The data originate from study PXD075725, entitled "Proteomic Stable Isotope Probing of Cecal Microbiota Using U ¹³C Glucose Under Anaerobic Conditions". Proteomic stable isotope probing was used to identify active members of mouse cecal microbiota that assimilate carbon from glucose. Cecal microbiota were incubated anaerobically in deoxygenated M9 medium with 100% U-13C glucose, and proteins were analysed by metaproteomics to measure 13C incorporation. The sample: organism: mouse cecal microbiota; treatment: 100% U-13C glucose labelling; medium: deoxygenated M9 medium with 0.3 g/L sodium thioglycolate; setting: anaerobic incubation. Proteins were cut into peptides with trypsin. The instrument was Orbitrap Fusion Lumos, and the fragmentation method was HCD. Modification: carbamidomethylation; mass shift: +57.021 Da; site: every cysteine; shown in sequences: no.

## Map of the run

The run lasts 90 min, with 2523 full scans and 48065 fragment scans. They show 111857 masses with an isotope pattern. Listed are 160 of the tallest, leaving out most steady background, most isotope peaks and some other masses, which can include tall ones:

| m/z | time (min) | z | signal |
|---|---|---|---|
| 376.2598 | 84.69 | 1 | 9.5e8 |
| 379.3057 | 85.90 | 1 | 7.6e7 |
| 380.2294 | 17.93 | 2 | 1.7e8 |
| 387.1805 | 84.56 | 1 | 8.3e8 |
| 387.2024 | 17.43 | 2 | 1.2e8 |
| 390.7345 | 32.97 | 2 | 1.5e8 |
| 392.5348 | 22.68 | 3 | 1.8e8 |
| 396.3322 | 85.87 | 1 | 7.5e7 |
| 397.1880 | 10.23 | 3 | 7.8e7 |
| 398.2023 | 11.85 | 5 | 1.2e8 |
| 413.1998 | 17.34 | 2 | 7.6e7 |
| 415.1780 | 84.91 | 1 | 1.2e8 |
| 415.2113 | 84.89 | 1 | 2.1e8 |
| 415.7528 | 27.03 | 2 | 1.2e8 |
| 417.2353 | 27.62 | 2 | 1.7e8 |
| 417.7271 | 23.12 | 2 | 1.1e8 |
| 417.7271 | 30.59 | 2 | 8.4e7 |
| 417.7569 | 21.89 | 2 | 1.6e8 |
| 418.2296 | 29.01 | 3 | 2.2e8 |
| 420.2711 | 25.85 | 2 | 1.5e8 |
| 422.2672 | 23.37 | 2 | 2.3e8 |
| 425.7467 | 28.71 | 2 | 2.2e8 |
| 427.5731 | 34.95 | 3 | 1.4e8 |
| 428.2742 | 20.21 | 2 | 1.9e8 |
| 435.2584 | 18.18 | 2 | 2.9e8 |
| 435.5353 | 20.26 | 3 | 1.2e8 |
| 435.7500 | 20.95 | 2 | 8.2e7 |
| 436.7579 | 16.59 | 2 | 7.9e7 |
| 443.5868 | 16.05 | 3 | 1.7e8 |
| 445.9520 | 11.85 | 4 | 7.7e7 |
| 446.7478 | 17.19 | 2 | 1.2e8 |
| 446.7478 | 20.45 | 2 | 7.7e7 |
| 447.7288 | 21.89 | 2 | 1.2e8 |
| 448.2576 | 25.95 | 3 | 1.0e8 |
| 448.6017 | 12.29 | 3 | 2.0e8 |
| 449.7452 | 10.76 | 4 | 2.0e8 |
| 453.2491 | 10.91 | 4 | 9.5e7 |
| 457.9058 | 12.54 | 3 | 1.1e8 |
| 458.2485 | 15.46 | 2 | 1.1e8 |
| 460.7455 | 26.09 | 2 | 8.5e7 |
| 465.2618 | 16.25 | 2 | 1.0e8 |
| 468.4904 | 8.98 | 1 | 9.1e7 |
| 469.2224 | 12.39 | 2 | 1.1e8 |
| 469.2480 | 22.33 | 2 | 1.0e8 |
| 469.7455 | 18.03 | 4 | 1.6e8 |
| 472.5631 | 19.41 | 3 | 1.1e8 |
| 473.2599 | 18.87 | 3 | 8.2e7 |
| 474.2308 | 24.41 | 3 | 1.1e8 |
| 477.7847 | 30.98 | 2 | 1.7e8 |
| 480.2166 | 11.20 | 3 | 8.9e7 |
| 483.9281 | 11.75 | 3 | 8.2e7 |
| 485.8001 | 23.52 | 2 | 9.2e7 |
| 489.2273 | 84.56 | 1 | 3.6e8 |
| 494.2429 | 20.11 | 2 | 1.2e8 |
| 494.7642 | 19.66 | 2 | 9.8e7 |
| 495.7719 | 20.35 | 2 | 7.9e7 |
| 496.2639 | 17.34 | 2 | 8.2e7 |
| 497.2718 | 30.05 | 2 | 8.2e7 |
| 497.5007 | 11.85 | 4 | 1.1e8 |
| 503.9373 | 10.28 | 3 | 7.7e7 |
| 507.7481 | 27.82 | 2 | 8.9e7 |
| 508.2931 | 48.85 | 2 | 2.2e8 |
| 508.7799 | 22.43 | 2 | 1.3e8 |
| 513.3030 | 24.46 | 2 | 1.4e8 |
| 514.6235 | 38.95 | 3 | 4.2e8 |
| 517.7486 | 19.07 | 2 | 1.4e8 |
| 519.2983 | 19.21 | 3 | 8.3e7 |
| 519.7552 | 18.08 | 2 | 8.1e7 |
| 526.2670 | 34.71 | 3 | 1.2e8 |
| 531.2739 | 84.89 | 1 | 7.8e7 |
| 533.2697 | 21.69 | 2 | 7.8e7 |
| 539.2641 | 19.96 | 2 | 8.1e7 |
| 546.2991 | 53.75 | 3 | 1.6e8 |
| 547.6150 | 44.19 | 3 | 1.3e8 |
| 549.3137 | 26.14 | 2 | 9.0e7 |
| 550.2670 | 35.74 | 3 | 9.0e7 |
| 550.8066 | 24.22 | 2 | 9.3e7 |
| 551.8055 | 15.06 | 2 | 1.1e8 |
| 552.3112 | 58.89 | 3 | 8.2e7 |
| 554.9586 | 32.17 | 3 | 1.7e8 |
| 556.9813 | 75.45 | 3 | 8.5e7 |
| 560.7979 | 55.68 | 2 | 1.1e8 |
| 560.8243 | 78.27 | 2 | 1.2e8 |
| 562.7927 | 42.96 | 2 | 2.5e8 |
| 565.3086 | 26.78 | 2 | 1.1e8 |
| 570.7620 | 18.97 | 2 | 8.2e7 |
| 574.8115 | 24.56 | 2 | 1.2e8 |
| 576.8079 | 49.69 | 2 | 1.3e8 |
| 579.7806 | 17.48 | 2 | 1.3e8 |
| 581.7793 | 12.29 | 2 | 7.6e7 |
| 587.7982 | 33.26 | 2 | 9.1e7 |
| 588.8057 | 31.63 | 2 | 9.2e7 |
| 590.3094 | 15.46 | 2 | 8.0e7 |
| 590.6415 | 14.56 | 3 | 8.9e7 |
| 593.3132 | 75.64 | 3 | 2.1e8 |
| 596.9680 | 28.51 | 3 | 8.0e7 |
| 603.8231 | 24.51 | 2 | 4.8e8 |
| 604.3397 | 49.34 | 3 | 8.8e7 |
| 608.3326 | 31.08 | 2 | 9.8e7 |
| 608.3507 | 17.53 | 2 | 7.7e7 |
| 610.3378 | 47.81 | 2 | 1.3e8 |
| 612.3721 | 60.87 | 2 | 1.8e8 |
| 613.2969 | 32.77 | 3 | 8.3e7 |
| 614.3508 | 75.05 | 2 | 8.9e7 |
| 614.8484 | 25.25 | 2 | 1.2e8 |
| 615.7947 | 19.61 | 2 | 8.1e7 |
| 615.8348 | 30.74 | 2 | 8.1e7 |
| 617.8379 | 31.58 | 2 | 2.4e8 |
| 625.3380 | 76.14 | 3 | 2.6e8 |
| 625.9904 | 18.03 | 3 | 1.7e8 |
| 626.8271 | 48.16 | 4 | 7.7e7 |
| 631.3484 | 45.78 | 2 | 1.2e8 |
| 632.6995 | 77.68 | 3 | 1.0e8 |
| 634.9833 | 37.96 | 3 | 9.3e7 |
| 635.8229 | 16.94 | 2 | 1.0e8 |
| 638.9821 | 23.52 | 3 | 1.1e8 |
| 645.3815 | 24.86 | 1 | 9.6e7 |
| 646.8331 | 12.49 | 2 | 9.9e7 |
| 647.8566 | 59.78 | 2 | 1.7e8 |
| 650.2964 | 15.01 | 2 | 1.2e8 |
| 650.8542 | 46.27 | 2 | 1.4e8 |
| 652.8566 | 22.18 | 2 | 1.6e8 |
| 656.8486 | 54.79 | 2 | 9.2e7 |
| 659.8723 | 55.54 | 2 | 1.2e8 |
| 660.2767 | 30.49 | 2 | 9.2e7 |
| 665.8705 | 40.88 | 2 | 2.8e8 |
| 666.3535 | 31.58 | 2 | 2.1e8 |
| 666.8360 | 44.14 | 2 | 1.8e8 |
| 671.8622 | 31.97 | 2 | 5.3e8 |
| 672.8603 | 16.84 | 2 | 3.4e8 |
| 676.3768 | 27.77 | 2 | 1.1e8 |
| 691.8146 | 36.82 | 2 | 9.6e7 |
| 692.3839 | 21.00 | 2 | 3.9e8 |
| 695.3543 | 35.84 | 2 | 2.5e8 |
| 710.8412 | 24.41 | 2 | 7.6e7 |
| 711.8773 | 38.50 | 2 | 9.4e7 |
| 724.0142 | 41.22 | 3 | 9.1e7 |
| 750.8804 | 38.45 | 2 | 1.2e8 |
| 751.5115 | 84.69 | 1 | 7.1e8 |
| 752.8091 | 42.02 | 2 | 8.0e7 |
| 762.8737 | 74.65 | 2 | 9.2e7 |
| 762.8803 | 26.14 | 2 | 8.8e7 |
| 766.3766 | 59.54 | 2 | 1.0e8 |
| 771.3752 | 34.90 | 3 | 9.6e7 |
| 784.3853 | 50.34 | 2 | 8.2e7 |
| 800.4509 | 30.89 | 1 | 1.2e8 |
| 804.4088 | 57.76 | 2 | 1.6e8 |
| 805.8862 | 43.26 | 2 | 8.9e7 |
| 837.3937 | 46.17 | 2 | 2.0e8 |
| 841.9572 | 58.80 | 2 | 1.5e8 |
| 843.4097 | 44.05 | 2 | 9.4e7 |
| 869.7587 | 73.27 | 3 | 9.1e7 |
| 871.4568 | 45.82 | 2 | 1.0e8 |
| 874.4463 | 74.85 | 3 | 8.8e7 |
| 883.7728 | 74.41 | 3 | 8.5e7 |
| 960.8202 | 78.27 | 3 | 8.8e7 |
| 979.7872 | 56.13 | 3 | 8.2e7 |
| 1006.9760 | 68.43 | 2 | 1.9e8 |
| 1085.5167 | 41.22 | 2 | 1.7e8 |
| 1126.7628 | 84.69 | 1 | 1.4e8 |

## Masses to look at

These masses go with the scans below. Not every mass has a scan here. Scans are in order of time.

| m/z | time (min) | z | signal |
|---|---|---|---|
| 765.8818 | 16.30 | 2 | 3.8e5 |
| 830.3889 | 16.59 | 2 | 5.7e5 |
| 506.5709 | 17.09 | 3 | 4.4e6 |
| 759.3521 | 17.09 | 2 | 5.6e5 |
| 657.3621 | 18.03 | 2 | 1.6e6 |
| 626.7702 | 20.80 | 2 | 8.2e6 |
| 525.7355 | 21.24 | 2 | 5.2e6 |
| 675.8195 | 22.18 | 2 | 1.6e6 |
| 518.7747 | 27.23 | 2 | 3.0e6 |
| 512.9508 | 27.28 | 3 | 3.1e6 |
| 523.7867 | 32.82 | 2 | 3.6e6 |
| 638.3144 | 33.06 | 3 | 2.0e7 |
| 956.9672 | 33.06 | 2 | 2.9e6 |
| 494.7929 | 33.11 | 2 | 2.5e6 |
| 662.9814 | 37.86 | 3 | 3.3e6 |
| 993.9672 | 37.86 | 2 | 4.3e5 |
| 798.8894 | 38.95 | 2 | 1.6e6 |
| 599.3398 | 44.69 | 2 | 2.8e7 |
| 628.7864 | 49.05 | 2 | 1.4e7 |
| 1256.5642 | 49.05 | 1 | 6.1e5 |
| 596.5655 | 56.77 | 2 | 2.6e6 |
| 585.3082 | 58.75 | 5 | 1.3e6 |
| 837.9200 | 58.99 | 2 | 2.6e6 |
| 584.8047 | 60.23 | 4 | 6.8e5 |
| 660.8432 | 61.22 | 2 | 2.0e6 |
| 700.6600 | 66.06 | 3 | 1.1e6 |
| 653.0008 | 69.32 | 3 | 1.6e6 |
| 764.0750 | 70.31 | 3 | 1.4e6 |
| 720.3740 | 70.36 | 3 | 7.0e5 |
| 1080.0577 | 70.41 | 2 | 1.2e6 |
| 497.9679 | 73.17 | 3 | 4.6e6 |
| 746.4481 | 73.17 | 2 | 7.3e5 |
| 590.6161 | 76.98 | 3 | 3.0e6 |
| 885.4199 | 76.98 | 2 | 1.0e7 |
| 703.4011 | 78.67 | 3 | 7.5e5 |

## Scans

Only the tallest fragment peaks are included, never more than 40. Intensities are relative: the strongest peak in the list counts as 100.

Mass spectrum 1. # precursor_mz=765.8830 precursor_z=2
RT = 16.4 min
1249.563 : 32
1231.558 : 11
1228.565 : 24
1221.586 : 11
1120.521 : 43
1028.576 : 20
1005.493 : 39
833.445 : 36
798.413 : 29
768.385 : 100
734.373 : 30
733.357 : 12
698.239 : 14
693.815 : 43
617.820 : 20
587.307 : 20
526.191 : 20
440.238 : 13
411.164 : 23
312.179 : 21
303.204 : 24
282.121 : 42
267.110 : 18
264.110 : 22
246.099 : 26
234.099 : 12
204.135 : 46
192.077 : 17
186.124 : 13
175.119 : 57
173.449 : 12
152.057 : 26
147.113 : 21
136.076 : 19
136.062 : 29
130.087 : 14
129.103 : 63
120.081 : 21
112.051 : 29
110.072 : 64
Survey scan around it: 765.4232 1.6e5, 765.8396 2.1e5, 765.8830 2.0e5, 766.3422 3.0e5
Top hit: SPSRGEIAPMSDVGK
Chance of being right: 90%
Close rivals: none found
Fragment ions: y1-H2O = 129.103; y2 = 204.135; b8 = 798.413; b12 = 1228.565; y3 = 303.204; y1 = 147.113; y1-NH3 = 130.087; y2-H2O = 186.124; y7 = 733.357

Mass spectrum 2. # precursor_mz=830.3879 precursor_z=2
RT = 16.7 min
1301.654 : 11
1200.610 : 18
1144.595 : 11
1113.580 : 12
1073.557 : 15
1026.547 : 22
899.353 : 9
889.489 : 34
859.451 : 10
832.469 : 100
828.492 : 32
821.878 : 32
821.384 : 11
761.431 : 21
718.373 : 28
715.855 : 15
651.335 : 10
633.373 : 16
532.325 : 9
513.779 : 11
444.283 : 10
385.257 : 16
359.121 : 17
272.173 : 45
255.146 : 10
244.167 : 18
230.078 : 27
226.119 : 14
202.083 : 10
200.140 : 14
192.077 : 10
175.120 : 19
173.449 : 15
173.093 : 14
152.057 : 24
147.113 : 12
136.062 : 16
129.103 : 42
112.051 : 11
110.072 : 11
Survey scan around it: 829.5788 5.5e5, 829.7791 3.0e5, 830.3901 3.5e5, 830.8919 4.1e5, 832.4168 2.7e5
Top hit: NDETSSHQQTFLPR
Chance of being right: 99%
Close rivals: none found
Fragment ions: y2 = 272.173; y7 = 889.489; prec-NH3(2+) = 821.878; b2 = 230.078; y8 = 1026.547; y6 = 761.431; y1 = 175.120; y10 = 1200.610; b3 = 359.121; y5 = 633.373; y3 = 385.257; y12(2+) = 715.855; y9 = 1113.580; y8(2+) = 513.779; prec-H2O(2+) = 821.384; y11 = 1301.654; Imm-H = 110.072; a2 = 202.083; y2-NH3 = 255.146; y11(2+) = 651.335; y4 = 532.325; b8 = 899.353

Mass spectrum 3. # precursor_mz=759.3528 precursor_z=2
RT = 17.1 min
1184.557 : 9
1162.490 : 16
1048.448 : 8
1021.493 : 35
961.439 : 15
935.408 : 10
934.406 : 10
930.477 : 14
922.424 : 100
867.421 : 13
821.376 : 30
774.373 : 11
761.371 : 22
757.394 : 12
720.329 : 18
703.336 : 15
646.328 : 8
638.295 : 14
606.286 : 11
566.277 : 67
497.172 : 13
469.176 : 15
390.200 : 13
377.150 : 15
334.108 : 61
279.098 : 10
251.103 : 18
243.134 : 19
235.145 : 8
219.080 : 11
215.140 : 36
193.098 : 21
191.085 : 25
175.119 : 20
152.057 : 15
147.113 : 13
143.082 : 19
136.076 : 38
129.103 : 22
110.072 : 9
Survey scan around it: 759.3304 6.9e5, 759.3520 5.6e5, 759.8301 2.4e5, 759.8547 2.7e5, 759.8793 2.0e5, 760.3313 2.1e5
Top hit: EIINNCAHPMYR
Chance of being right: 99%
Close rivals: none found
Fragment ions: y4 = 566.277; Imm-Y = 136.076; a2 = 215.140; y1 = 175.119; b2 = 243.134; y9 = 1162.490; y5 = 703.336; y10(2+) = 638.295; y6 = 774.373; b8-NH3 = 935.408; y7 = 934.406; Imm-H = 110.072; y8 = 1048.448
Probably mixed in: SMDYVTTNSGEASR, charge 2, m/z 759.33; its peaks: b2 = 219.080; b3 = 334.108; b4 = 497.172; y6 = 606.286; y7 = 720.329; y8 = 821.376; y9 = 922.424; y10 = 1021.493; y11 = 1184.557

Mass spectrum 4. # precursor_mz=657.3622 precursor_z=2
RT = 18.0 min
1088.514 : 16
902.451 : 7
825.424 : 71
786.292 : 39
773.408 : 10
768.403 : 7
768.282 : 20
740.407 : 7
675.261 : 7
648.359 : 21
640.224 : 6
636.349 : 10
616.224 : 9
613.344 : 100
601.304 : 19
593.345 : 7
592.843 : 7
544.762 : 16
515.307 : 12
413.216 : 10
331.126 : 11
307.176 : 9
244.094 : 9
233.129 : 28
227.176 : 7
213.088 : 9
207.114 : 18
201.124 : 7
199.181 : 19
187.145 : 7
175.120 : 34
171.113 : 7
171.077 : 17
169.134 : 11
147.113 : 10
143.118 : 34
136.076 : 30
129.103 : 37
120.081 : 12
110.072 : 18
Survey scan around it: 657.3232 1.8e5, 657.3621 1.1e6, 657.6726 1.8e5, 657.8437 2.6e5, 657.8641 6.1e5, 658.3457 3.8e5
Top hit: ESNILLEPSRR
Chance of being right: 70%
Close rivals: anything else (prob. 30%)
Fragment ions: y1 = 175.120; prec-H2O(2+) = 648.359; y4 = 515.307; b3 = 331.126; y10(2+) isotope = 593.345; y6-NH3 = 740.407; y10(2+) = 592.843

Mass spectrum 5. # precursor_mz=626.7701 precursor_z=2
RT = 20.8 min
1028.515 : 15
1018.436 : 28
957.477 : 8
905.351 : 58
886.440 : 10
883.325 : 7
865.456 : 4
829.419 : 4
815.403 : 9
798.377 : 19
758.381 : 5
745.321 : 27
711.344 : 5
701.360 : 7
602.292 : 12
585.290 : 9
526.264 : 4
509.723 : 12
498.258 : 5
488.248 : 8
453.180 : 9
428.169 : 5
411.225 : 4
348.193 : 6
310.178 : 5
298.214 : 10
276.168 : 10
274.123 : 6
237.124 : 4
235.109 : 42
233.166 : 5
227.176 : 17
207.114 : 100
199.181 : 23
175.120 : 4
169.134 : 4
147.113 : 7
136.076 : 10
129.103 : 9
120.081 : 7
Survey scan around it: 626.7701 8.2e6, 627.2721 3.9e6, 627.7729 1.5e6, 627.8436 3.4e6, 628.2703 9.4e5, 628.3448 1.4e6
Top hit: SFICCSSTYK
Chance of being right: 99%
Close rivals: none found
Fragment ions: a2 = 207.114; y7 = 905.351; b2 = 235.109; y8 = 1018.436; y6 = 745.321; y8(2+) = 509.723; Imm-Y = 136.076; y7(2+) = 453.180; y1-H2O = 129.103; y5 = 585.290; Imm-F = 120.081; y1 = 147.113; b3 = 348.193; internal IC = 274.123; y4 = 498.258; y2 = 310.178; y3 = 411.225

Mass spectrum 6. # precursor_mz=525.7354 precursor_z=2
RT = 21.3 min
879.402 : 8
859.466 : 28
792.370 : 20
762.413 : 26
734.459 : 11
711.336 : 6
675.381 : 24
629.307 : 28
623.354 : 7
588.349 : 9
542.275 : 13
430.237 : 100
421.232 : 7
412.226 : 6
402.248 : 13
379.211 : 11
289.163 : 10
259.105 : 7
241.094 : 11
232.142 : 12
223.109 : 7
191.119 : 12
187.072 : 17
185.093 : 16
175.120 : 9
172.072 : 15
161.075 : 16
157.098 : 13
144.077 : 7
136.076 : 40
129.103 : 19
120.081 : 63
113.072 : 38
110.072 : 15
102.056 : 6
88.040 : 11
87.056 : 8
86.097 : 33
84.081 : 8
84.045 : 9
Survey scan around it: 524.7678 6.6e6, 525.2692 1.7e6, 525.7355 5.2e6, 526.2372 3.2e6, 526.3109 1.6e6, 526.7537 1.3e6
Top hit: NGSYSYFGR
Chance of being right: 99%
Close rivals: none found
Fragment ions: Imm-F = 120.081; Imm-Y = 136.076; y5 = 629.307; y6 = 792.370; b2 = 172.072; y4 = 542.275; y2 = 232.142; b3-H2O = 241.094; y3 = 379.211; y1 = 175.120; a1 = 87.056; y7 = 879.402; a2 = 144.077; b3 = 259.105
Probably mixed in: GMPSSSVLGGR, charge 2, m/z 524.27; its peaks: y3 = 289.163; y4 = 402.248; y6 = 588.349; y7 = 675.381; y8 = 762.413; y9 = 859.466

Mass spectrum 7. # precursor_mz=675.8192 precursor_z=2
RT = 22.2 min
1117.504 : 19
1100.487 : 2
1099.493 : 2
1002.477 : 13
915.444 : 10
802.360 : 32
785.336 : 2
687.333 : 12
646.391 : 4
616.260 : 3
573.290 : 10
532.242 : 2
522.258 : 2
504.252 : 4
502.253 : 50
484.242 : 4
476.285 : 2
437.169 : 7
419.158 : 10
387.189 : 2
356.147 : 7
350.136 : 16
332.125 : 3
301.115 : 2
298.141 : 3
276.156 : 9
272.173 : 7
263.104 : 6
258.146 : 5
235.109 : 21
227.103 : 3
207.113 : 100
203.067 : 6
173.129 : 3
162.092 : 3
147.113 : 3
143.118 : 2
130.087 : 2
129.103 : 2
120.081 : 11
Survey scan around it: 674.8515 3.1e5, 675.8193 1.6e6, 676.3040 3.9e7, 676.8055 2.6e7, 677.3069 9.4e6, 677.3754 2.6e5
Top hit: NSDDCIAVTTVR
Chance of being right: 60%
Close rivals: anything else (prob. 40%)
Fragment ions: y6 = 646.391; y4 = 476.285

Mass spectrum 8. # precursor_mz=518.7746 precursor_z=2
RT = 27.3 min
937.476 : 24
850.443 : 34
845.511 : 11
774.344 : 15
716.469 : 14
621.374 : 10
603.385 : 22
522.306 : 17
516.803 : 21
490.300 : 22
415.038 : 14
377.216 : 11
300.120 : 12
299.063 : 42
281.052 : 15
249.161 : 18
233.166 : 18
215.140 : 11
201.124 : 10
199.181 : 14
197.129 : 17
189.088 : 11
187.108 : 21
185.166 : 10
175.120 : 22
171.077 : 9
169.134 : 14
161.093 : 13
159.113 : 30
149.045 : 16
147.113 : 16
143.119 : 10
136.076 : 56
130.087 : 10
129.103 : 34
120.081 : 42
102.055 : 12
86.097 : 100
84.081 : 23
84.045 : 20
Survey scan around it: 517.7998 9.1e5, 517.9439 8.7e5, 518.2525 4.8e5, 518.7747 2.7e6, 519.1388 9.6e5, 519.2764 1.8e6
Top hit: VSGGDVFLSR
Chance of being right: 99%
Close rivals: none found
Fragment ions: Imm-L/I = 86.097; Imm-F = 120.081; y8 = 850.443; a2 = 159.113; y9 = 937.476; y1 = 175.120; b2 = 187.108; y4 = 522.306; y5 = 621.374

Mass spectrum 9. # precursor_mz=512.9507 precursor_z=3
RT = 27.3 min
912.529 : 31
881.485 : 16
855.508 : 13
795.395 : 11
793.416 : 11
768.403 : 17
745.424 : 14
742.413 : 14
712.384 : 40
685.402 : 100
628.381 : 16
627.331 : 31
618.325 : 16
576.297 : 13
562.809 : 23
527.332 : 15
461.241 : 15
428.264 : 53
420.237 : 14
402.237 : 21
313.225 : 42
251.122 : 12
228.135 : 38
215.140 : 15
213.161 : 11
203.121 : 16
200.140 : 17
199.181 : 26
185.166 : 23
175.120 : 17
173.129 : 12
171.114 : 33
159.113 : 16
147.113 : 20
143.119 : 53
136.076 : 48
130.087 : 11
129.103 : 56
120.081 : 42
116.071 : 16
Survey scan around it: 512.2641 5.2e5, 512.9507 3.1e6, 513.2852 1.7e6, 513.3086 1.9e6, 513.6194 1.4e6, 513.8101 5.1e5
Top hit: IGIEGSKLTHQ[Deamidated]PAGK
Chance of being right: 70%
Close rivals: anything else (prob. 30%)
Fragment ions: y1-H2O = 129.103; a2 = 143.119; y14(2+) = 712.384; b2 = 171.114; y12(2+) = 627.331; y11(2+) = 562.809; y1 = 147.113; y12-H2O(2+) = 618.325; y1-NH3 = 130.087

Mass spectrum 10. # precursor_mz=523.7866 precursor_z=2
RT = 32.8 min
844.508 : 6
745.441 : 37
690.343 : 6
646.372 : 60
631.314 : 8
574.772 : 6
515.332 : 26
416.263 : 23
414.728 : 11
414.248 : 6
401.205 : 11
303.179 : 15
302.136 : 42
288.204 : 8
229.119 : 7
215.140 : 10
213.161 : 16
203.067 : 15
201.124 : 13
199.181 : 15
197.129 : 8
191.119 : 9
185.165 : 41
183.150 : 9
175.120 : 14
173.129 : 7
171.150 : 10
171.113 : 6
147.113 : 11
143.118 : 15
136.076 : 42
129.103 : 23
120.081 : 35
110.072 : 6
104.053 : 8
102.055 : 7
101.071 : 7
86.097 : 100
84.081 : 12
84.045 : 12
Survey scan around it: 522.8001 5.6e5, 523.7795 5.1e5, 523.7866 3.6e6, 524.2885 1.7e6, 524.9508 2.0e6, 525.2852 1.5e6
Top hit: SDVVMVIGAR
Chance of being right: 99%
Close rivals: none found
Fragment ions: Imm-L/I = 86.097; y6 = 646.372; b3 = 302.136; internal VI-CO = 185.165; y7 = 745.441; y5 = 515.332; y4 = 416.263; internal VI = 213.161; b2 = 203.067; y3 = 303.179; internal IG-CO = 143.118; y1 = 175.120; b4 = 401.205; b6 = 631.314; Imm-M = 104.053; y8 = 844.508; y8-NH3(2+) = 414.248; internal IG = 171.113

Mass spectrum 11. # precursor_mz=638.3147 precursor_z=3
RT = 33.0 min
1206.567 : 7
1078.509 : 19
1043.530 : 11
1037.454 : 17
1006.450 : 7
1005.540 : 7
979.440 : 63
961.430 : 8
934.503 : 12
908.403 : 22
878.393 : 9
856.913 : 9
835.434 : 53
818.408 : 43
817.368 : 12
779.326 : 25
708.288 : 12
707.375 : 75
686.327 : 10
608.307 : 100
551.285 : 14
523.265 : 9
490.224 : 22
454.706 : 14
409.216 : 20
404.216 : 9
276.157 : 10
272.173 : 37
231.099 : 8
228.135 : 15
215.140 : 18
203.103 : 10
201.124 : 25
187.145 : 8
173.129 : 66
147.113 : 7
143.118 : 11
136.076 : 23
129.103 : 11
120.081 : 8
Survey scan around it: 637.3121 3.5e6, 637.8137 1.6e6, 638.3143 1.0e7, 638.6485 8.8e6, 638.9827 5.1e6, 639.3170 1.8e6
Top hit: TVDKDGYEAVQVGFQEK
Chance of being right: 99%
Close rivals: none found
Fragment ions: y5 = 608.307; y6 = 707.375; a2 = 173.129; b9 = 979.440; y7 = 835.434; y7-NH3 = 818.408; b2 = 201.124; Imm-Y = 136.076; b8 = 908.403; b9(2+) = 490.224; y7-H2O(2+) = 409.216; b10 = 1078.509; internal VQ = 228.135; b8(2+) = 454.706; y4 = 551.285; y8 = 934.503; y1-H2O = 129.103; y2 = 276.157; y3 = 404.216; y15(2+) = 856.913; Imm-F = 120.081; b9-H2O = 961.430; y9 = 1005.540; y1 = 147.113; b11 = 1206.567

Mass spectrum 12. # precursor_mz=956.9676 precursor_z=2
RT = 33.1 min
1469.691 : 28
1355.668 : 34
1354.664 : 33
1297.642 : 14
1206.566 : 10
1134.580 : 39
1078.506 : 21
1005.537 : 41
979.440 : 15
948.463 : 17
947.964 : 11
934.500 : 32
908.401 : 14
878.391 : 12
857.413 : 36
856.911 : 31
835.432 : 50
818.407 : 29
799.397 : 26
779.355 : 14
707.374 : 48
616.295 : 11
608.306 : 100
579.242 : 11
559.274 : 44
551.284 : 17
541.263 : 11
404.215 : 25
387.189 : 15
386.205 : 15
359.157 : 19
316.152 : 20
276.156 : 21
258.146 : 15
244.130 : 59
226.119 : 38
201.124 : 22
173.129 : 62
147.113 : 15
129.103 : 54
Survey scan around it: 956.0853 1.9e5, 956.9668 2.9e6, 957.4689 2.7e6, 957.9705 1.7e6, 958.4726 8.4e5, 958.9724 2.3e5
Same neutral mass as scan 11, in a different charge state and at about the same time. The peaks in common include scan 11's y3, y4, y5, y6, y7, y8, y9 and y15(2+).
Top hit: TVDKDGYEAVQVGFQEK
Chance of being right: 99%
Close rivals: none found
Fragment ions: y5 = 608.306; a2 = 173.129; internal DK = 244.130; y1-H2O = 129.103; y7 = 835.432; y6 = 707.374; b5 = 559.274; y9 = 1005.537; y10 = 1134.580; y15(2+) isotope = 857.413; y12 isotope = 1355.668; y12 = 1354.664; y8 = 934.500; y15(2+) = 856.911; y7-NH3 = 818.407; y13 = 1469.691; y14(2+) = 799.397; y3 = 404.215; b2 = 201.124; y2 = 276.156; b10 = 1078.506; b3 = 316.152; internal DKD = 359.157; prec-NH3(2+) = 948.463; y4 = 551.284; y2-H2O = 258.146; y3-NH3 = 387.189; b9 = 979.440; y3-H2O = 386.205; y1 = 147.113; b7 = 779.355; y11 = 1297.642; b8 = 908.401; prec-H2O(2+) = 947.964; b6 = 616.295; b5-H2O = 541.263; b11 = 1206.566

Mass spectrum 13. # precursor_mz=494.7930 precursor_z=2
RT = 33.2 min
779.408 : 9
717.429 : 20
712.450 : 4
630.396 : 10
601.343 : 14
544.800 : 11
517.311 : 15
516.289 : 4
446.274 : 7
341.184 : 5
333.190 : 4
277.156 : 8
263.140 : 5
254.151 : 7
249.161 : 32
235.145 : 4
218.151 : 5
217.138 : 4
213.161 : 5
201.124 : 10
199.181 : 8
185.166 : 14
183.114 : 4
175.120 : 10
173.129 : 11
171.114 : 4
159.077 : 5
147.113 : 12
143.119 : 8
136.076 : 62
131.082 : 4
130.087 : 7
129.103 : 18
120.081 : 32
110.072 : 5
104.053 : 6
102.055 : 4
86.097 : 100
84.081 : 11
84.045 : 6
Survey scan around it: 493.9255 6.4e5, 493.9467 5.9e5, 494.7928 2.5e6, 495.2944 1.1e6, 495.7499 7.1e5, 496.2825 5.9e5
Top hit: ASISLALASR
Chance of being right: 99%
Close rivals: none found
Fragment ions: Imm-L/I = 86.097; y7 = 717.429; y5 = 517.311; y6 = 630.396; y1 = 175.120; y4 = 446.274; b3-H2O = 254.151; b2 = 159.077; b4-H2O = 341.184; y3 = 333.190; a2 = 131.082

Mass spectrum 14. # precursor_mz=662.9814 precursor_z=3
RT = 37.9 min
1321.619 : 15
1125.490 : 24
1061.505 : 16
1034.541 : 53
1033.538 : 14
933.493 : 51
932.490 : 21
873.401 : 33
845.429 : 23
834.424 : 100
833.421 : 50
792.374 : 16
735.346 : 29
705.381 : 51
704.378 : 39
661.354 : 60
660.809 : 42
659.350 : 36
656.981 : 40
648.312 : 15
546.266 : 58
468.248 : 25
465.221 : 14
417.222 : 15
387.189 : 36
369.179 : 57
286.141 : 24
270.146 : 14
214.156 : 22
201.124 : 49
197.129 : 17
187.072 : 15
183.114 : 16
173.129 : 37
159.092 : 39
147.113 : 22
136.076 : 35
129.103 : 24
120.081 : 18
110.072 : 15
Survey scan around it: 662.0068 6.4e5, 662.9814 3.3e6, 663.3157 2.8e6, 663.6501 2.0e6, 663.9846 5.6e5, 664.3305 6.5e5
Top hit: QLASEHPYSEWIEQNR
Chance of being right: 90%
Close rivals: none found
Fragment ions: y4 = 546.266; prec-H2O(3+) = 656.981; Imm-W = 159.092; y5 = 659.350; Imm-Y = 136.076; y14(2+) = 873.401; b10-NH3 = 1125.490; y6 = 845.429; a2 = 214.156; y8 = 1061.505; b6-H2O = 648.312; y10 = 1321.619; y3 = 417.222; Imm-H = 110.072

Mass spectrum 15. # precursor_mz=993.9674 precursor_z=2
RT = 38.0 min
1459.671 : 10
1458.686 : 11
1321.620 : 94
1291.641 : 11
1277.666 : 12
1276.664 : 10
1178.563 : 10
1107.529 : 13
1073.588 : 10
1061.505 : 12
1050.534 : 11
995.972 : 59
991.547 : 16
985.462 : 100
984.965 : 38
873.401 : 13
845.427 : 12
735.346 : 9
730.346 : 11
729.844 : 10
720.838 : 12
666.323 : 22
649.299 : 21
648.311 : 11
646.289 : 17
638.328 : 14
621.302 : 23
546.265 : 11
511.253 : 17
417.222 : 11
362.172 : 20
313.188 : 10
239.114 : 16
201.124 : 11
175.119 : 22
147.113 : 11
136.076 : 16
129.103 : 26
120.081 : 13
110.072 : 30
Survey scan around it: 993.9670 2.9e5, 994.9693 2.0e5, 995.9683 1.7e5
The same neutral mass as scan 14, at another charge and at about the same time. Shared peaks include that scan's y3, y4, y6, y8, y10 and y14(2+).
Top hit: QLASEHPYSEWIEQNR
Chance of being right: 99%
Close rivals: none found
Fragment ions: prec-NH3(2+) = 985.462; y10 = 1321.620; prec-H2O(2+) = 984.965; Imm-H = 110.072; y1 = 175.119; b6 = 666.323; b6-NH3 = 649.299; b5-H2O = 511.253; Imm-Y = 136.076; a6 = 638.328; y14(2+) = 873.401; y11-H2O(2+) = 720.838; y8 = 1061.505; y6 = 845.427; y4 = 546.265; y3 = 417.222; y11 = 1458.686; y11(2+) isotope = 730.346; b6-H2O = 648.311; y11(2+) = 729.844; b3 = 313.188

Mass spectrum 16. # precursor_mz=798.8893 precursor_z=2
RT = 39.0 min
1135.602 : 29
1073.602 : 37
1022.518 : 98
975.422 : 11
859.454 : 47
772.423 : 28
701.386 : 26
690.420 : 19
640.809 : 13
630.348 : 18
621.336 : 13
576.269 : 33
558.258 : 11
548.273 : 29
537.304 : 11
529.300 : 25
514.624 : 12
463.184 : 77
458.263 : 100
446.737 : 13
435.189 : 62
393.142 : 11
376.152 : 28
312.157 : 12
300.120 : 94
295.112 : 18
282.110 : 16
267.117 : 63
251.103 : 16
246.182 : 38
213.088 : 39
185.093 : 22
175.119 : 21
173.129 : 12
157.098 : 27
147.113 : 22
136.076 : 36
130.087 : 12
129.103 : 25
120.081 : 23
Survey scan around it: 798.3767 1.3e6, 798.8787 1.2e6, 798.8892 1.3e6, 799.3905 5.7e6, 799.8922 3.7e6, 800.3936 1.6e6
Top hit: MYNDPATNPVLYAK
Chance of being right: 90%
Close rivals: none found
Fragment ions: a2 = 267.117; y10 = 1073.602; Imm-Y = 136.076; y1-H2O = 129.103; y1 = 147.113; y6 = 690.420; b2 = 295.112; y1-NH3 = 130.087; y10(2+) = 537.304

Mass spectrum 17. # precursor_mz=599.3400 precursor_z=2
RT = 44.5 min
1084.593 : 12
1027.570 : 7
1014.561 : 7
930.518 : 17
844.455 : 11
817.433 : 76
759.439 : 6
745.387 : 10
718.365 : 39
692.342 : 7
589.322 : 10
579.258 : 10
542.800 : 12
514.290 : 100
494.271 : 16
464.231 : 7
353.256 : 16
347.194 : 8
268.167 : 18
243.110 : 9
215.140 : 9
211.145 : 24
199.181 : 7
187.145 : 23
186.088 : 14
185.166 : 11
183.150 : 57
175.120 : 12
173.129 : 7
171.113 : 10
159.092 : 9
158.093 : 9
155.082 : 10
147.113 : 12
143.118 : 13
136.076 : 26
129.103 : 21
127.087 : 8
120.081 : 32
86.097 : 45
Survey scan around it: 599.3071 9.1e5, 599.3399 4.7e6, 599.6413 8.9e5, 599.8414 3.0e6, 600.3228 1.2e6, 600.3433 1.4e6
Top hit: LGPIVEELAEK
Chance of being right: 99%
Close rivals: none found
Fragment ions: y9(2+) = 514.290; y7 = 817.433; internal PI-CO = 183.150; Imm-L/I = 86.097; y6 = 718.365; internal PI = 211.145; y1-H2O = 129.103; b3 = 268.167; y8 = 930.518; a2 = 143.118; y1 = 147.113; y10 = 1084.593; y10(2+) = 542.800; internal GP = 155.082; b2 = 171.113; y5 = 589.322; y3 = 347.194; internal GP-CO = 127.087; y9 = 1027.570

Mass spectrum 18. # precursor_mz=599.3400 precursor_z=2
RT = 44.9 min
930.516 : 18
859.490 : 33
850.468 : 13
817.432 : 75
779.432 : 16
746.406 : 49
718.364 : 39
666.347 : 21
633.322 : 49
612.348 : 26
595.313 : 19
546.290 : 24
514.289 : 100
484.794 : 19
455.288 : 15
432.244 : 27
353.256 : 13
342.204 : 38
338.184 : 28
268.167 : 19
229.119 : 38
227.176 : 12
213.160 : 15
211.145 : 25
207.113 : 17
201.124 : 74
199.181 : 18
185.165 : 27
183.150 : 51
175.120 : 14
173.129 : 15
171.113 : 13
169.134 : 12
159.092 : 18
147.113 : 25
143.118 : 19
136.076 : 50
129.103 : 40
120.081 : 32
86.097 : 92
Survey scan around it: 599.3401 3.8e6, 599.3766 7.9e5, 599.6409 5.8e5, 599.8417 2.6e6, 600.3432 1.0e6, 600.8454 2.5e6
The same precursor as scan 17 and at about the same time. Recurring here: that scan's b2, b3, y1, y6, y7, y8 and y9(2+).
Top hit: LGPIVEELAEK
Chance of being right: 99%
Close rivals: none found
Fragment ions: y9(2+) = 514.289; Imm-L/I = 86.097; y7 = 817.432; y1-H2O = 129.103; y6 = 718.364; internal IVE = 342.204; y1 = 147.113; a2 = 143.118; b3 = 268.167; y8 = 930.516; b2 = 171.113

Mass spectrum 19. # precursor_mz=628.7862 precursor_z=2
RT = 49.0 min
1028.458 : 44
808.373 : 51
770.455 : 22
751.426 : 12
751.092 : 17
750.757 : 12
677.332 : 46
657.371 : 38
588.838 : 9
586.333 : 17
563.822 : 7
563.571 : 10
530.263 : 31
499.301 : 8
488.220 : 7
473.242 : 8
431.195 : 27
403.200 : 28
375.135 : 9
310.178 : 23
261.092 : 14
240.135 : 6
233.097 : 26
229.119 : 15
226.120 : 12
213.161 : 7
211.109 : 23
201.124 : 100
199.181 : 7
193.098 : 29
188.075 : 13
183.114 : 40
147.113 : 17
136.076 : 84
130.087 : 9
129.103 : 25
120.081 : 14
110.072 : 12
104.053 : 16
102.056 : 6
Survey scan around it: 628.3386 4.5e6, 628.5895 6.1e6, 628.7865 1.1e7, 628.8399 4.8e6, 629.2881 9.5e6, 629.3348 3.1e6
Top hit: EVGYMFGYYK
Chance of being right: 99%
Close rivals: none found
Fragment ions: a2 = 201.124; Imm-Y = 136.076; y6 = 808.373; y5 = 677.332; y8 = 1028.458; y4 = 530.263; b4-H2O = 431.195; y1-H2O = 129.103; y2 = 310.178; b2-H2O = 211.109; y1 = 147.113; Imm-M = 104.053; b2 = 229.119; Imm-F = 120.081; y1-NH3 = 130.087; y3 = 473.242; a1 = 102.056
Probably mixed in: AGMDLLASPNLR, charge 2, m/z 629.33; its peaks: b4 = 375.135; b5 = 488.220; y4 = 499.301; y5 = 586.333; y6 = 657.371; y7 = 770.455

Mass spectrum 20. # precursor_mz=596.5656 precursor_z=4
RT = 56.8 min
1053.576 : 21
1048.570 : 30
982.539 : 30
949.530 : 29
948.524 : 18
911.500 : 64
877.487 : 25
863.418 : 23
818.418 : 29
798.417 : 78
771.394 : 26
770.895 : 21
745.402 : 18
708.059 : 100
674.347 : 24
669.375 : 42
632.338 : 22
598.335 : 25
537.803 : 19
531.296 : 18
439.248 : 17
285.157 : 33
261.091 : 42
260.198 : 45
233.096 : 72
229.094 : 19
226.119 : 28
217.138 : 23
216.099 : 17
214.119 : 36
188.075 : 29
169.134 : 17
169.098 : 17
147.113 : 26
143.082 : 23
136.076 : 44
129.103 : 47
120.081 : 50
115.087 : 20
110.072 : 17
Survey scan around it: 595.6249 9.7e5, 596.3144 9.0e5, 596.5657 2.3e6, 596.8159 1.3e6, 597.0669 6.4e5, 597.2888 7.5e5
Top hit: MEPQKLDELLHPVFDKSDIK picked at isotope +1
Chance of being right: 60%
Close rivals: anything else (prob. 40%)
Fragment ions: y18(3+) = 708.059; a2 = 233.096; Imm-F = 120.081; y1-H2O = 129.103; y2 = 260.198; b2 = 261.091; y9 = 1048.570; y1 = 147.113; y18(4+) = 531.296; Imm-H = 110.072

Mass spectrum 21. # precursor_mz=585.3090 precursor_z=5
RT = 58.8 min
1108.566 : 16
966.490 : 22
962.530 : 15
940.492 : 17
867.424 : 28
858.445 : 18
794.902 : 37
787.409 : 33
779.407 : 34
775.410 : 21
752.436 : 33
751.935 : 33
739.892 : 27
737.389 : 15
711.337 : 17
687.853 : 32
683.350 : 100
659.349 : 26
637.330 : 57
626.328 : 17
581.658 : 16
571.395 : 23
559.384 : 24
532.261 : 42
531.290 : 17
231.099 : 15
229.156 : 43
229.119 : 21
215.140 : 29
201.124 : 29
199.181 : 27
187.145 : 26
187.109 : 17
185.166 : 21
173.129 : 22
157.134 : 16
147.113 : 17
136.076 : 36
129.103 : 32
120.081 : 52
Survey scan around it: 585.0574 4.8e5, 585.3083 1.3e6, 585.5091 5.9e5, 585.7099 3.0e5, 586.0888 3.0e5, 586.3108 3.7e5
Top hit: TIHGAGIEVTEIIDVTPLPHN[Deamidated]GCRPPK
Chance of being right: 75%
Close rivals: anything else (prob. 25%)
Fragment ions: y11(2+) = 637.330; y9(2+) = 532.261; y14(2+) = 794.902; b8 = 779.407; y12(2+) = 687.853; y1-H2O = 129.103; b2 = 215.140; a2 = 187.145; y1 = 147.113; b11 = 1108.566; y13(2+) = 737.389

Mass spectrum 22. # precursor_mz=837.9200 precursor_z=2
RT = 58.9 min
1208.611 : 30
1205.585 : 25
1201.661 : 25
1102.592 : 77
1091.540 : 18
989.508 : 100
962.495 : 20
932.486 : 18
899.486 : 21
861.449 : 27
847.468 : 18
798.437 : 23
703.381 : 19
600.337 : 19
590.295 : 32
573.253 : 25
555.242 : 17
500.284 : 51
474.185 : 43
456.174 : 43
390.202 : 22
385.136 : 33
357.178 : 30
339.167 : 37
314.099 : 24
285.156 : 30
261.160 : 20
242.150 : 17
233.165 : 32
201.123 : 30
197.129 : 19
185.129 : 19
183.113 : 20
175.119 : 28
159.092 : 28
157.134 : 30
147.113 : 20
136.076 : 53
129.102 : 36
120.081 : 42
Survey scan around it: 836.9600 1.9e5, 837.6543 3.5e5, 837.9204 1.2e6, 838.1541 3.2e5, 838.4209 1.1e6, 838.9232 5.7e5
Top hit: ESDAAVLGASALGWEAK
Chance of being right: 99%
Close rivals: none found
Fragment ions: y10 = 989.508; y11 = 1102.592; b5 = 474.185; b5-H2O = 456.174; y1-H2O = 129.102; b4-H2O = 385.136; y5 = 590.295; internal AL-CO = 157.134; y2-NH3 = 201.123; internal DAAV = 357.178; Imm-W = 159.092; y8 = 861.449; y12 = 1201.661; b6 = 573.253; b3-H2O = 314.099; y1 = 147.113; y6 = 703.381; internal AL = 185.129; y9 = 932.486; b6-H2O = 555.242; internal AAV = 242.150

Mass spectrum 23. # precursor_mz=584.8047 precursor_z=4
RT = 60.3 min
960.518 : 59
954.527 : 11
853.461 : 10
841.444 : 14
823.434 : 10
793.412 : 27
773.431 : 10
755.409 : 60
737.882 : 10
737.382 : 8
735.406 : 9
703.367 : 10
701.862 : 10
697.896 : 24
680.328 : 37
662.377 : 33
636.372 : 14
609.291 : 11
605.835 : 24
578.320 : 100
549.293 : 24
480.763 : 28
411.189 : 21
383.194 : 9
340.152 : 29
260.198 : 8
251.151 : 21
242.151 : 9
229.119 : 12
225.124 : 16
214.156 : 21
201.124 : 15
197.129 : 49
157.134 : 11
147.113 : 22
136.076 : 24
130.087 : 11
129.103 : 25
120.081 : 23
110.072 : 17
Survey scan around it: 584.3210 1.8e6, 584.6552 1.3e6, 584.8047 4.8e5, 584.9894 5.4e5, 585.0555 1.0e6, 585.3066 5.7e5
Top hit: IDDSSLELLKNEFNNDKTLK
Chance of being right: 60%
Close rivals: anything else (prob. 40%)
Fragment ions: y1-H2O = 129.103; b10-NH3(2+) = 549.293; Imm-F = 120.081; y1 = 147.113; a2 = 201.124; b2 = 229.119; y1-NH3 = 130.087; y14(2+) = 853.461; y18(3+) = 703.367; y2 = 260.198

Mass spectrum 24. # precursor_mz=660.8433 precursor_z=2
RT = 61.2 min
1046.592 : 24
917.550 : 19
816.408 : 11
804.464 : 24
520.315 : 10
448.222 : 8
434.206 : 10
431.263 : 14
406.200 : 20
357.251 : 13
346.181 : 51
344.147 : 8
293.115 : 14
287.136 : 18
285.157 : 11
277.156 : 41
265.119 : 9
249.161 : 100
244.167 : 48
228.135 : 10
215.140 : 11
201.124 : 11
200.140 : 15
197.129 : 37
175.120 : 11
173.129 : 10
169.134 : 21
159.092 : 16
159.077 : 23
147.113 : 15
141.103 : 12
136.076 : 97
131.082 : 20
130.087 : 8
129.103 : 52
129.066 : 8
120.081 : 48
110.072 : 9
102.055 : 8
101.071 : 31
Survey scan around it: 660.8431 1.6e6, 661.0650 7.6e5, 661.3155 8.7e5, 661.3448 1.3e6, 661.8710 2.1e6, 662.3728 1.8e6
Top hit: SAQFLDDIKNLG
Chance of being right: 70%
Close rivals: anything else (prob. 30%)
Fragment ions: Imm-F = 120.081; Imm-Q = 101.071; b2 = 159.077; a2 = 131.082; b3 = 287.136; y4 = 431.263; y3-H2O = 285.157; b4 = 434.206

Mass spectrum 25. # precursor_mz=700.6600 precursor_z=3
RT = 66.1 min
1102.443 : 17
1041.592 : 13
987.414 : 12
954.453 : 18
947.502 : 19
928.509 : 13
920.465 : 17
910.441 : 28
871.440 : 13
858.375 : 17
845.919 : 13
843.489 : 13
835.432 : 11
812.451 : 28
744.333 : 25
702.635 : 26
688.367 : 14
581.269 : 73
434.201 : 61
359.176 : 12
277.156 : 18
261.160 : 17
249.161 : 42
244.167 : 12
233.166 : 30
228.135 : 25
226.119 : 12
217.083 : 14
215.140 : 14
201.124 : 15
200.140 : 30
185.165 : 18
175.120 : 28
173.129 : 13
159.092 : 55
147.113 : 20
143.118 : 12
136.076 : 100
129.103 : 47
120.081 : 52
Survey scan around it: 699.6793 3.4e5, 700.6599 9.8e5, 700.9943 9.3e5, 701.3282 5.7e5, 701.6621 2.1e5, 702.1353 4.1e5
Top hit: DKILENVWDENYFGSDR
Chance of being right: 99%
Close rivals: none found
Fragment ions: Imm-Y = 136.076; y5 = 581.269; y4 = 434.201; Imm-W = 159.092; Imm-F = 120.081; b7 = 812.451; y1 = 175.120; y6 = 744.333; y7 = 858.375; y9 = 1102.443; b2-H2O = 226.119; y8 = 987.414

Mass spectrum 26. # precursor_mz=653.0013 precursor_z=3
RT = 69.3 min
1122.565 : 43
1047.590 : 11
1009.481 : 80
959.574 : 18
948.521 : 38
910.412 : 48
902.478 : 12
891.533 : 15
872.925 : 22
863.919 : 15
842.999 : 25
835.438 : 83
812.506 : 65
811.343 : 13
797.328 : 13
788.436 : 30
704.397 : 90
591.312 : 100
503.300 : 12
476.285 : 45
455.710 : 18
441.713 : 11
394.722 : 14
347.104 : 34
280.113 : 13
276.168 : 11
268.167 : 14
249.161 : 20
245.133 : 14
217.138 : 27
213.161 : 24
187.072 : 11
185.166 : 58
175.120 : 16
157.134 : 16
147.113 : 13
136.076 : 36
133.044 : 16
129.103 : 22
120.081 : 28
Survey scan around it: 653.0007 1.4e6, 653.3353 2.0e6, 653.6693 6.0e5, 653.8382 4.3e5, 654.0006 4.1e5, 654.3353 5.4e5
Top hit: LVECGHDVVIMLDSITR
Chance of being right: 99%
Close rivals: none found
Fragment ions: y5 = 591.312; y6 = 704.397; y7 = 835.438; b9 = 1009.481; a2 = 185.166; b8 = 910.412; y4 = 476.285; b10 = 1122.565; y8 = 948.521; internal ECG = 347.104; internal IM-CO = 217.138; b2 = 213.161; y15(2+) = 872.925; b8(2+) = 455.710; Imm-C(cam) = 133.044; y1 = 175.120; y15-H2O(2+) = 863.919; internal IM = 245.133; b7 = 811.343; y2 = 276.168; y9 = 1047.590

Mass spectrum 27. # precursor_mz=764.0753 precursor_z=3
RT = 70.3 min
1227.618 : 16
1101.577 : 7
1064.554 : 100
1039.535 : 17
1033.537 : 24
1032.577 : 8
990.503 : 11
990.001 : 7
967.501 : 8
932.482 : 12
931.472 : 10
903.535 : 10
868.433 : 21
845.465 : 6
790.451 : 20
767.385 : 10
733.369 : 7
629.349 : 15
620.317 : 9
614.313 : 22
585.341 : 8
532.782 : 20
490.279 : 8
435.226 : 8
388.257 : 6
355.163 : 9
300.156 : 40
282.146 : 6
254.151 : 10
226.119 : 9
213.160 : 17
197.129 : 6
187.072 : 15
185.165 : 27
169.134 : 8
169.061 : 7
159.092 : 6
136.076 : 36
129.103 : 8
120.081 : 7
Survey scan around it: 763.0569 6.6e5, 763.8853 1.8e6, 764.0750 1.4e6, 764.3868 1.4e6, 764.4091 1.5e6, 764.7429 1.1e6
Top hit: VLVDGREYTPQEISAMILQK
Chance of being right: 90%
Close rivals: none found
Fragment ions: Imm-Y = 136.076; a2 = 185.165; b9 = 1033.537; y7 = 790.451; y18(2+) = 1039.535; b2 = 213.160; y11(2+) = 629.349; b8 = 932.482; y17(2+) isotope = 990.503; y8 = 903.535; internal PQE = 355.163; y9 = 1032.577; y1-H2O = 129.103; y17(2+) = 990.001; y3 = 388.257
Probably mixed in: EGIYPVTFWTTGR, charge 2, m/z 763.89; its peaks: b2 = 187.072; b3 = 300.156; y5 = 620.317; y6 = 767.385; y7 = 868.433; y8 = 967.501; y9 = 1064.554; y10 = 1227.618

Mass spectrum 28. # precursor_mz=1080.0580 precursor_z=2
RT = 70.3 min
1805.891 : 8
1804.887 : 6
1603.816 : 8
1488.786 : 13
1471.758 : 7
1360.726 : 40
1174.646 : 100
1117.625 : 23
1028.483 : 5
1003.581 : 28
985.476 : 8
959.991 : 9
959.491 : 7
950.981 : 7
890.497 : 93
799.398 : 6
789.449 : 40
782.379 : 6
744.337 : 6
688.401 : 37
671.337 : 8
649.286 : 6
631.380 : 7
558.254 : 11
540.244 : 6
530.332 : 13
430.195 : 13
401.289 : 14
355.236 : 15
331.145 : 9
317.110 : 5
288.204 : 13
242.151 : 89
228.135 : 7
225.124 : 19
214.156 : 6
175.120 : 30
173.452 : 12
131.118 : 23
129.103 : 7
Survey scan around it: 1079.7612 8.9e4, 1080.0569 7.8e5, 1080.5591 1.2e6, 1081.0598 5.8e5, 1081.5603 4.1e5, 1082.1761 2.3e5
Top hit: LQLGGSDQWGNITTGTELIR
Chance of being right: 99%
Close rivals: none found
Fragment ions: y11 = 1174.646; y8 = 890.497; b2 = 242.151; y7 = 789.449; y12 = 1360.726; y6 = 688.401; y1 = 175.120; y9 = 1003.581; y10 = 1117.625; b2-NH3 = 225.124; b3 = 355.236; y3 = 401.289; y13 = 1488.786; y4 = 530.332; y2 = 288.204; y18(2+) isotope = 959.991; b9 = 985.476; y17 isotope = 1805.891; b7 = 671.337; y14 = 1603.816; y5 = 631.380; y18-NH3(2+) = 950.981; y13-NH3 = 1471.758; internal NI = 228.135; y18(2+) = 959.491; y17 = 1804.887; b8 = 799.398; a2 = 214.156; internal GGSD = 317.110

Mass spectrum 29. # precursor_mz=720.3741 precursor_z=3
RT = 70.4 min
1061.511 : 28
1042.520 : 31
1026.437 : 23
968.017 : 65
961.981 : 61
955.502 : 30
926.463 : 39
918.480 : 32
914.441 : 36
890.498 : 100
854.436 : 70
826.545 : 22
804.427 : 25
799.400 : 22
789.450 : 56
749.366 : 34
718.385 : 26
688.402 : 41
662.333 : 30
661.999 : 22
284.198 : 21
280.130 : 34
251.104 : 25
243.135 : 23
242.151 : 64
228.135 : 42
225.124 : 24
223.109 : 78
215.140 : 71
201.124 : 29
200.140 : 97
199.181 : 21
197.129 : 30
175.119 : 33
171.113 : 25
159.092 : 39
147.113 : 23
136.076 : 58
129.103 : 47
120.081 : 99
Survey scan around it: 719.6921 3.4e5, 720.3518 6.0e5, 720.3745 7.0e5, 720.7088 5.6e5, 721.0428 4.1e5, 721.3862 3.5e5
Same neutral mass as scan 28, at another charge and at about the same time. Recurring here: scan 28's b2, b8, y1, y6, y7 and y8.
Top hit: LQLGGSDQWGNITTGTELIR
Chance of being right: 90%
Close rivals: none found
Fragment ions: y8 = 890.498; b2 = 242.151; y7 = 789.450; internal LGG = 228.135; y6 = 688.402; Imm-W = 159.092; y1 = 175.119; b2-NH3 = 225.124; b8 = 799.400

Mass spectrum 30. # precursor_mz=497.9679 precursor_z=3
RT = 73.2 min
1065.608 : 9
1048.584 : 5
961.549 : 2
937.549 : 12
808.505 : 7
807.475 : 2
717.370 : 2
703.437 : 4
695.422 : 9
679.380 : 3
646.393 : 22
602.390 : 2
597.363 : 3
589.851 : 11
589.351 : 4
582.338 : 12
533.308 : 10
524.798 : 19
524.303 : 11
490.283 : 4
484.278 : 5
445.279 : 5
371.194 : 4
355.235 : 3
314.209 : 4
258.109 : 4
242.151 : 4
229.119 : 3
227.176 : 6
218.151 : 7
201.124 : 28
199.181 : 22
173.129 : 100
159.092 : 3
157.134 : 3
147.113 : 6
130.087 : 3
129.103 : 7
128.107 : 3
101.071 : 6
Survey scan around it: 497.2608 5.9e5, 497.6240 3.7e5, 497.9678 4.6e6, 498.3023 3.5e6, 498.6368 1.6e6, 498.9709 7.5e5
Top hit: TVLIQELIHNIAK
Chance of being right: 99%
Close rivals: none found
Fragment ions: a2 = 173.129; b2 = 201.124; internal LI-CO = 199.181; y11(2+) = 646.393; y9-NH3(2+) = 524.798; y8 = 937.549; y5 = 582.338; y10(2+) = 589.851; y9(2+) = 533.308; y6 = 695.422; y9 = 1065.608; y7 = 808.505; y2 = 218.151; y1-H2O = 129.103; Imm-Q = 101.071; y1 = 147.113; internal LI = 227.176; y4 = 445.279; internal LIQE = 484.278; y9-NH3 = 1048.584; internal IQE = 371.194; internal IQ = 242.151; b3 = 314.209; internal QE = 258.109; internal LIQ = 355.235; y1-NH3 = 130.087

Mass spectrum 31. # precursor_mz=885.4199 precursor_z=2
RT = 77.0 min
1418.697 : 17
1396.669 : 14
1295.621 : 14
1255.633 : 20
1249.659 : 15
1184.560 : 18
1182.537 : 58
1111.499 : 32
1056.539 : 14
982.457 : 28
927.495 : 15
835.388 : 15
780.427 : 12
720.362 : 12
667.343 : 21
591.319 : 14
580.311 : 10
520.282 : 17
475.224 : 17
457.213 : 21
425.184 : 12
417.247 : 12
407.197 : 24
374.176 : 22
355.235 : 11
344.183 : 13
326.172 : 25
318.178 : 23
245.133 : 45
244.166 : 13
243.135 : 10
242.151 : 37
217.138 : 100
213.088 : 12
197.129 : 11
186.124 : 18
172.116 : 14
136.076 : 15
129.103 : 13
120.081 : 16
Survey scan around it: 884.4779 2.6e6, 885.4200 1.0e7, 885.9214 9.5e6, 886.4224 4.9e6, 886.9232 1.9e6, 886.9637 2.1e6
Top hit: MLETLAEFDEALMEK
Chance of being right: 99%
Close rivals: none found
Fragment ions: a2 = 217.138; y10 = 1182.537; b2 = 245.133; y9 = 1111.499; y8 = 982.457; internal LET-H2O = 326.172; y3 = 407.197; b3 = 374.176; b4-H2O = 457.213; y4 = 520.282; b4 = 475.224; Imm-F = 120.081; y7 = 835.388; y12 = 1396.669; y11 = 1295.621; y5 = 591.319; internal LET = 344.183; y1-H2O = 129.103; y6 = 720.362; internal LE = 243.135

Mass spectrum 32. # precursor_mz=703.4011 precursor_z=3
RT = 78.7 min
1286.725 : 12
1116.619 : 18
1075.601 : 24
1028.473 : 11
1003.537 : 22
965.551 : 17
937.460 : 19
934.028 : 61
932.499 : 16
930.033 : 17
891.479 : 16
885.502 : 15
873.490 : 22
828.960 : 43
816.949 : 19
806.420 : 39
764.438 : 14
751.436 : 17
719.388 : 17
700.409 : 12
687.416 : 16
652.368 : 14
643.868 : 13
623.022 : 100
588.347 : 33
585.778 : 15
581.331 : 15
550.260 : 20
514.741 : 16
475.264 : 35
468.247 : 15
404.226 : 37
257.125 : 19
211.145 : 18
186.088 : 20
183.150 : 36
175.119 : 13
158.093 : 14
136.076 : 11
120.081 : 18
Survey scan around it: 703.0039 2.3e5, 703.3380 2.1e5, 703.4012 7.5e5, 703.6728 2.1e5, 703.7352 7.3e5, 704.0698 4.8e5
Top hit: AGLPIEQIAVIANMAVDKVR
Chance of being right: 98%
Close rivals: none found
Fragment ions: y17(3+) = 623.022; y17(2+) = 934.028; y15(2+) = 828.960; y9 = 1003.537; y10 = 1116.619; y6 = 687.416; y8 = 932.499; y16(2+) = 885.502; b6 = 581.331; internal PIEQ = 468.247; internal PIEQIA = 652.368; y1-NH3 = 158.093; y14(2+) = 764.438; y12(2+) = 643.868; y1 = 175.119; y12 = 1286.725; y13(2+) = 700.409
Probably mixed in: MPDLNAASVEAAMSMIAGTAR, charge 3, m/z 703.00; its peaks: y4 = 404.226; y5 = 475.264; y6 = 588.347; y7 = 719.388; y8 = 806.420; y9 = 937.460; b10 = 1028.473

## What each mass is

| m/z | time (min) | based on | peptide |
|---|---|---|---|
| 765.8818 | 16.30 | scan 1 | SPSRGEIAPMSDVGK |
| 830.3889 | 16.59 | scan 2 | NDETSSHQQTFLPR |
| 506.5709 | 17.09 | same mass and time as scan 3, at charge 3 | EIINNCAHPMYR |
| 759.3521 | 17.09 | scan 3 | EIINNCAHPMYR |
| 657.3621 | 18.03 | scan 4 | ESNILLEPSRR (uncertain) |
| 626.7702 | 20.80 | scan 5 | SFICCSSTYK |
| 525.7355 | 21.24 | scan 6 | NGSYSYFGR |
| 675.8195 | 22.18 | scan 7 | NSDDCIAVTTVR (uncertain) |
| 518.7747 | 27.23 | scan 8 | VSGGDVFLSR |
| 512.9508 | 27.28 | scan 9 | IGIEGSKLTHQ[Deamidated]PAGK (uncertain) |
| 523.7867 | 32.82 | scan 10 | SDVVMVIGAR |
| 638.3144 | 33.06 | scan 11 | TVDKDGYEAVQVGFQEK |
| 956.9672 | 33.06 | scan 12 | TVDKDGYEAVQVGFQEK |
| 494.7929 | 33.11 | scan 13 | ASISLALASR |
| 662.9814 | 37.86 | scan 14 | QLASEHPYSEWIEQNR |
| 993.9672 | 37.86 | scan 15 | QLASEHPYSEWIEQNR |
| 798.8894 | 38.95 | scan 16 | MYNDPATNPVLYAK |
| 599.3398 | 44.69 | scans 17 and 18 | LGPIVEELAEK |
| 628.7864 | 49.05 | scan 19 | EVGYMFGYYK |
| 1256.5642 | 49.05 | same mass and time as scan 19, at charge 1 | EVGYMFGYYK |
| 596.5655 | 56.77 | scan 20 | MEPQKLDELLHPVFDKSDIK picked at isotope +1 (uncertain) |
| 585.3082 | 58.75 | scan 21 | TIHGAGIEVTEIIDVTPLPHN[Deamidated]GCRPPK (uncertain) |
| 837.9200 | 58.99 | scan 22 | ESDAAVLGASALGWEAK |
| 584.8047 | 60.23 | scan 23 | IDDSSLELLKNEFNNDKTLK (uncertain) |
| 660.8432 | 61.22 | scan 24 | SAQFLDDIKNLG (uncertain) |
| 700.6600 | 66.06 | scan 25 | DKILENVWDENYFGSDR |
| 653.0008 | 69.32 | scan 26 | LVECGHDVVIMLDSITR |
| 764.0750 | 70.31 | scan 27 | VLVDGREYTPQEISAMILQK |
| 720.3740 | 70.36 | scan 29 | LQLGGSDQWGNITTGTELIR |
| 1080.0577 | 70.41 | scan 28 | LQLGGSDQWGNITTGTELIR |
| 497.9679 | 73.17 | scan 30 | TVLIQELIHNIAK |
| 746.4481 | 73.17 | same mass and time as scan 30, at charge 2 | TVLIQELIHNIAK |
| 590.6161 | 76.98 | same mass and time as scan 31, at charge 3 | MLETLAEFDEALMEK |
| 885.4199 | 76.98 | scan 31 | MLETLAEFDEALMEK |
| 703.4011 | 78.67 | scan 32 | AGLPIEQIAVIANMAVDKVR |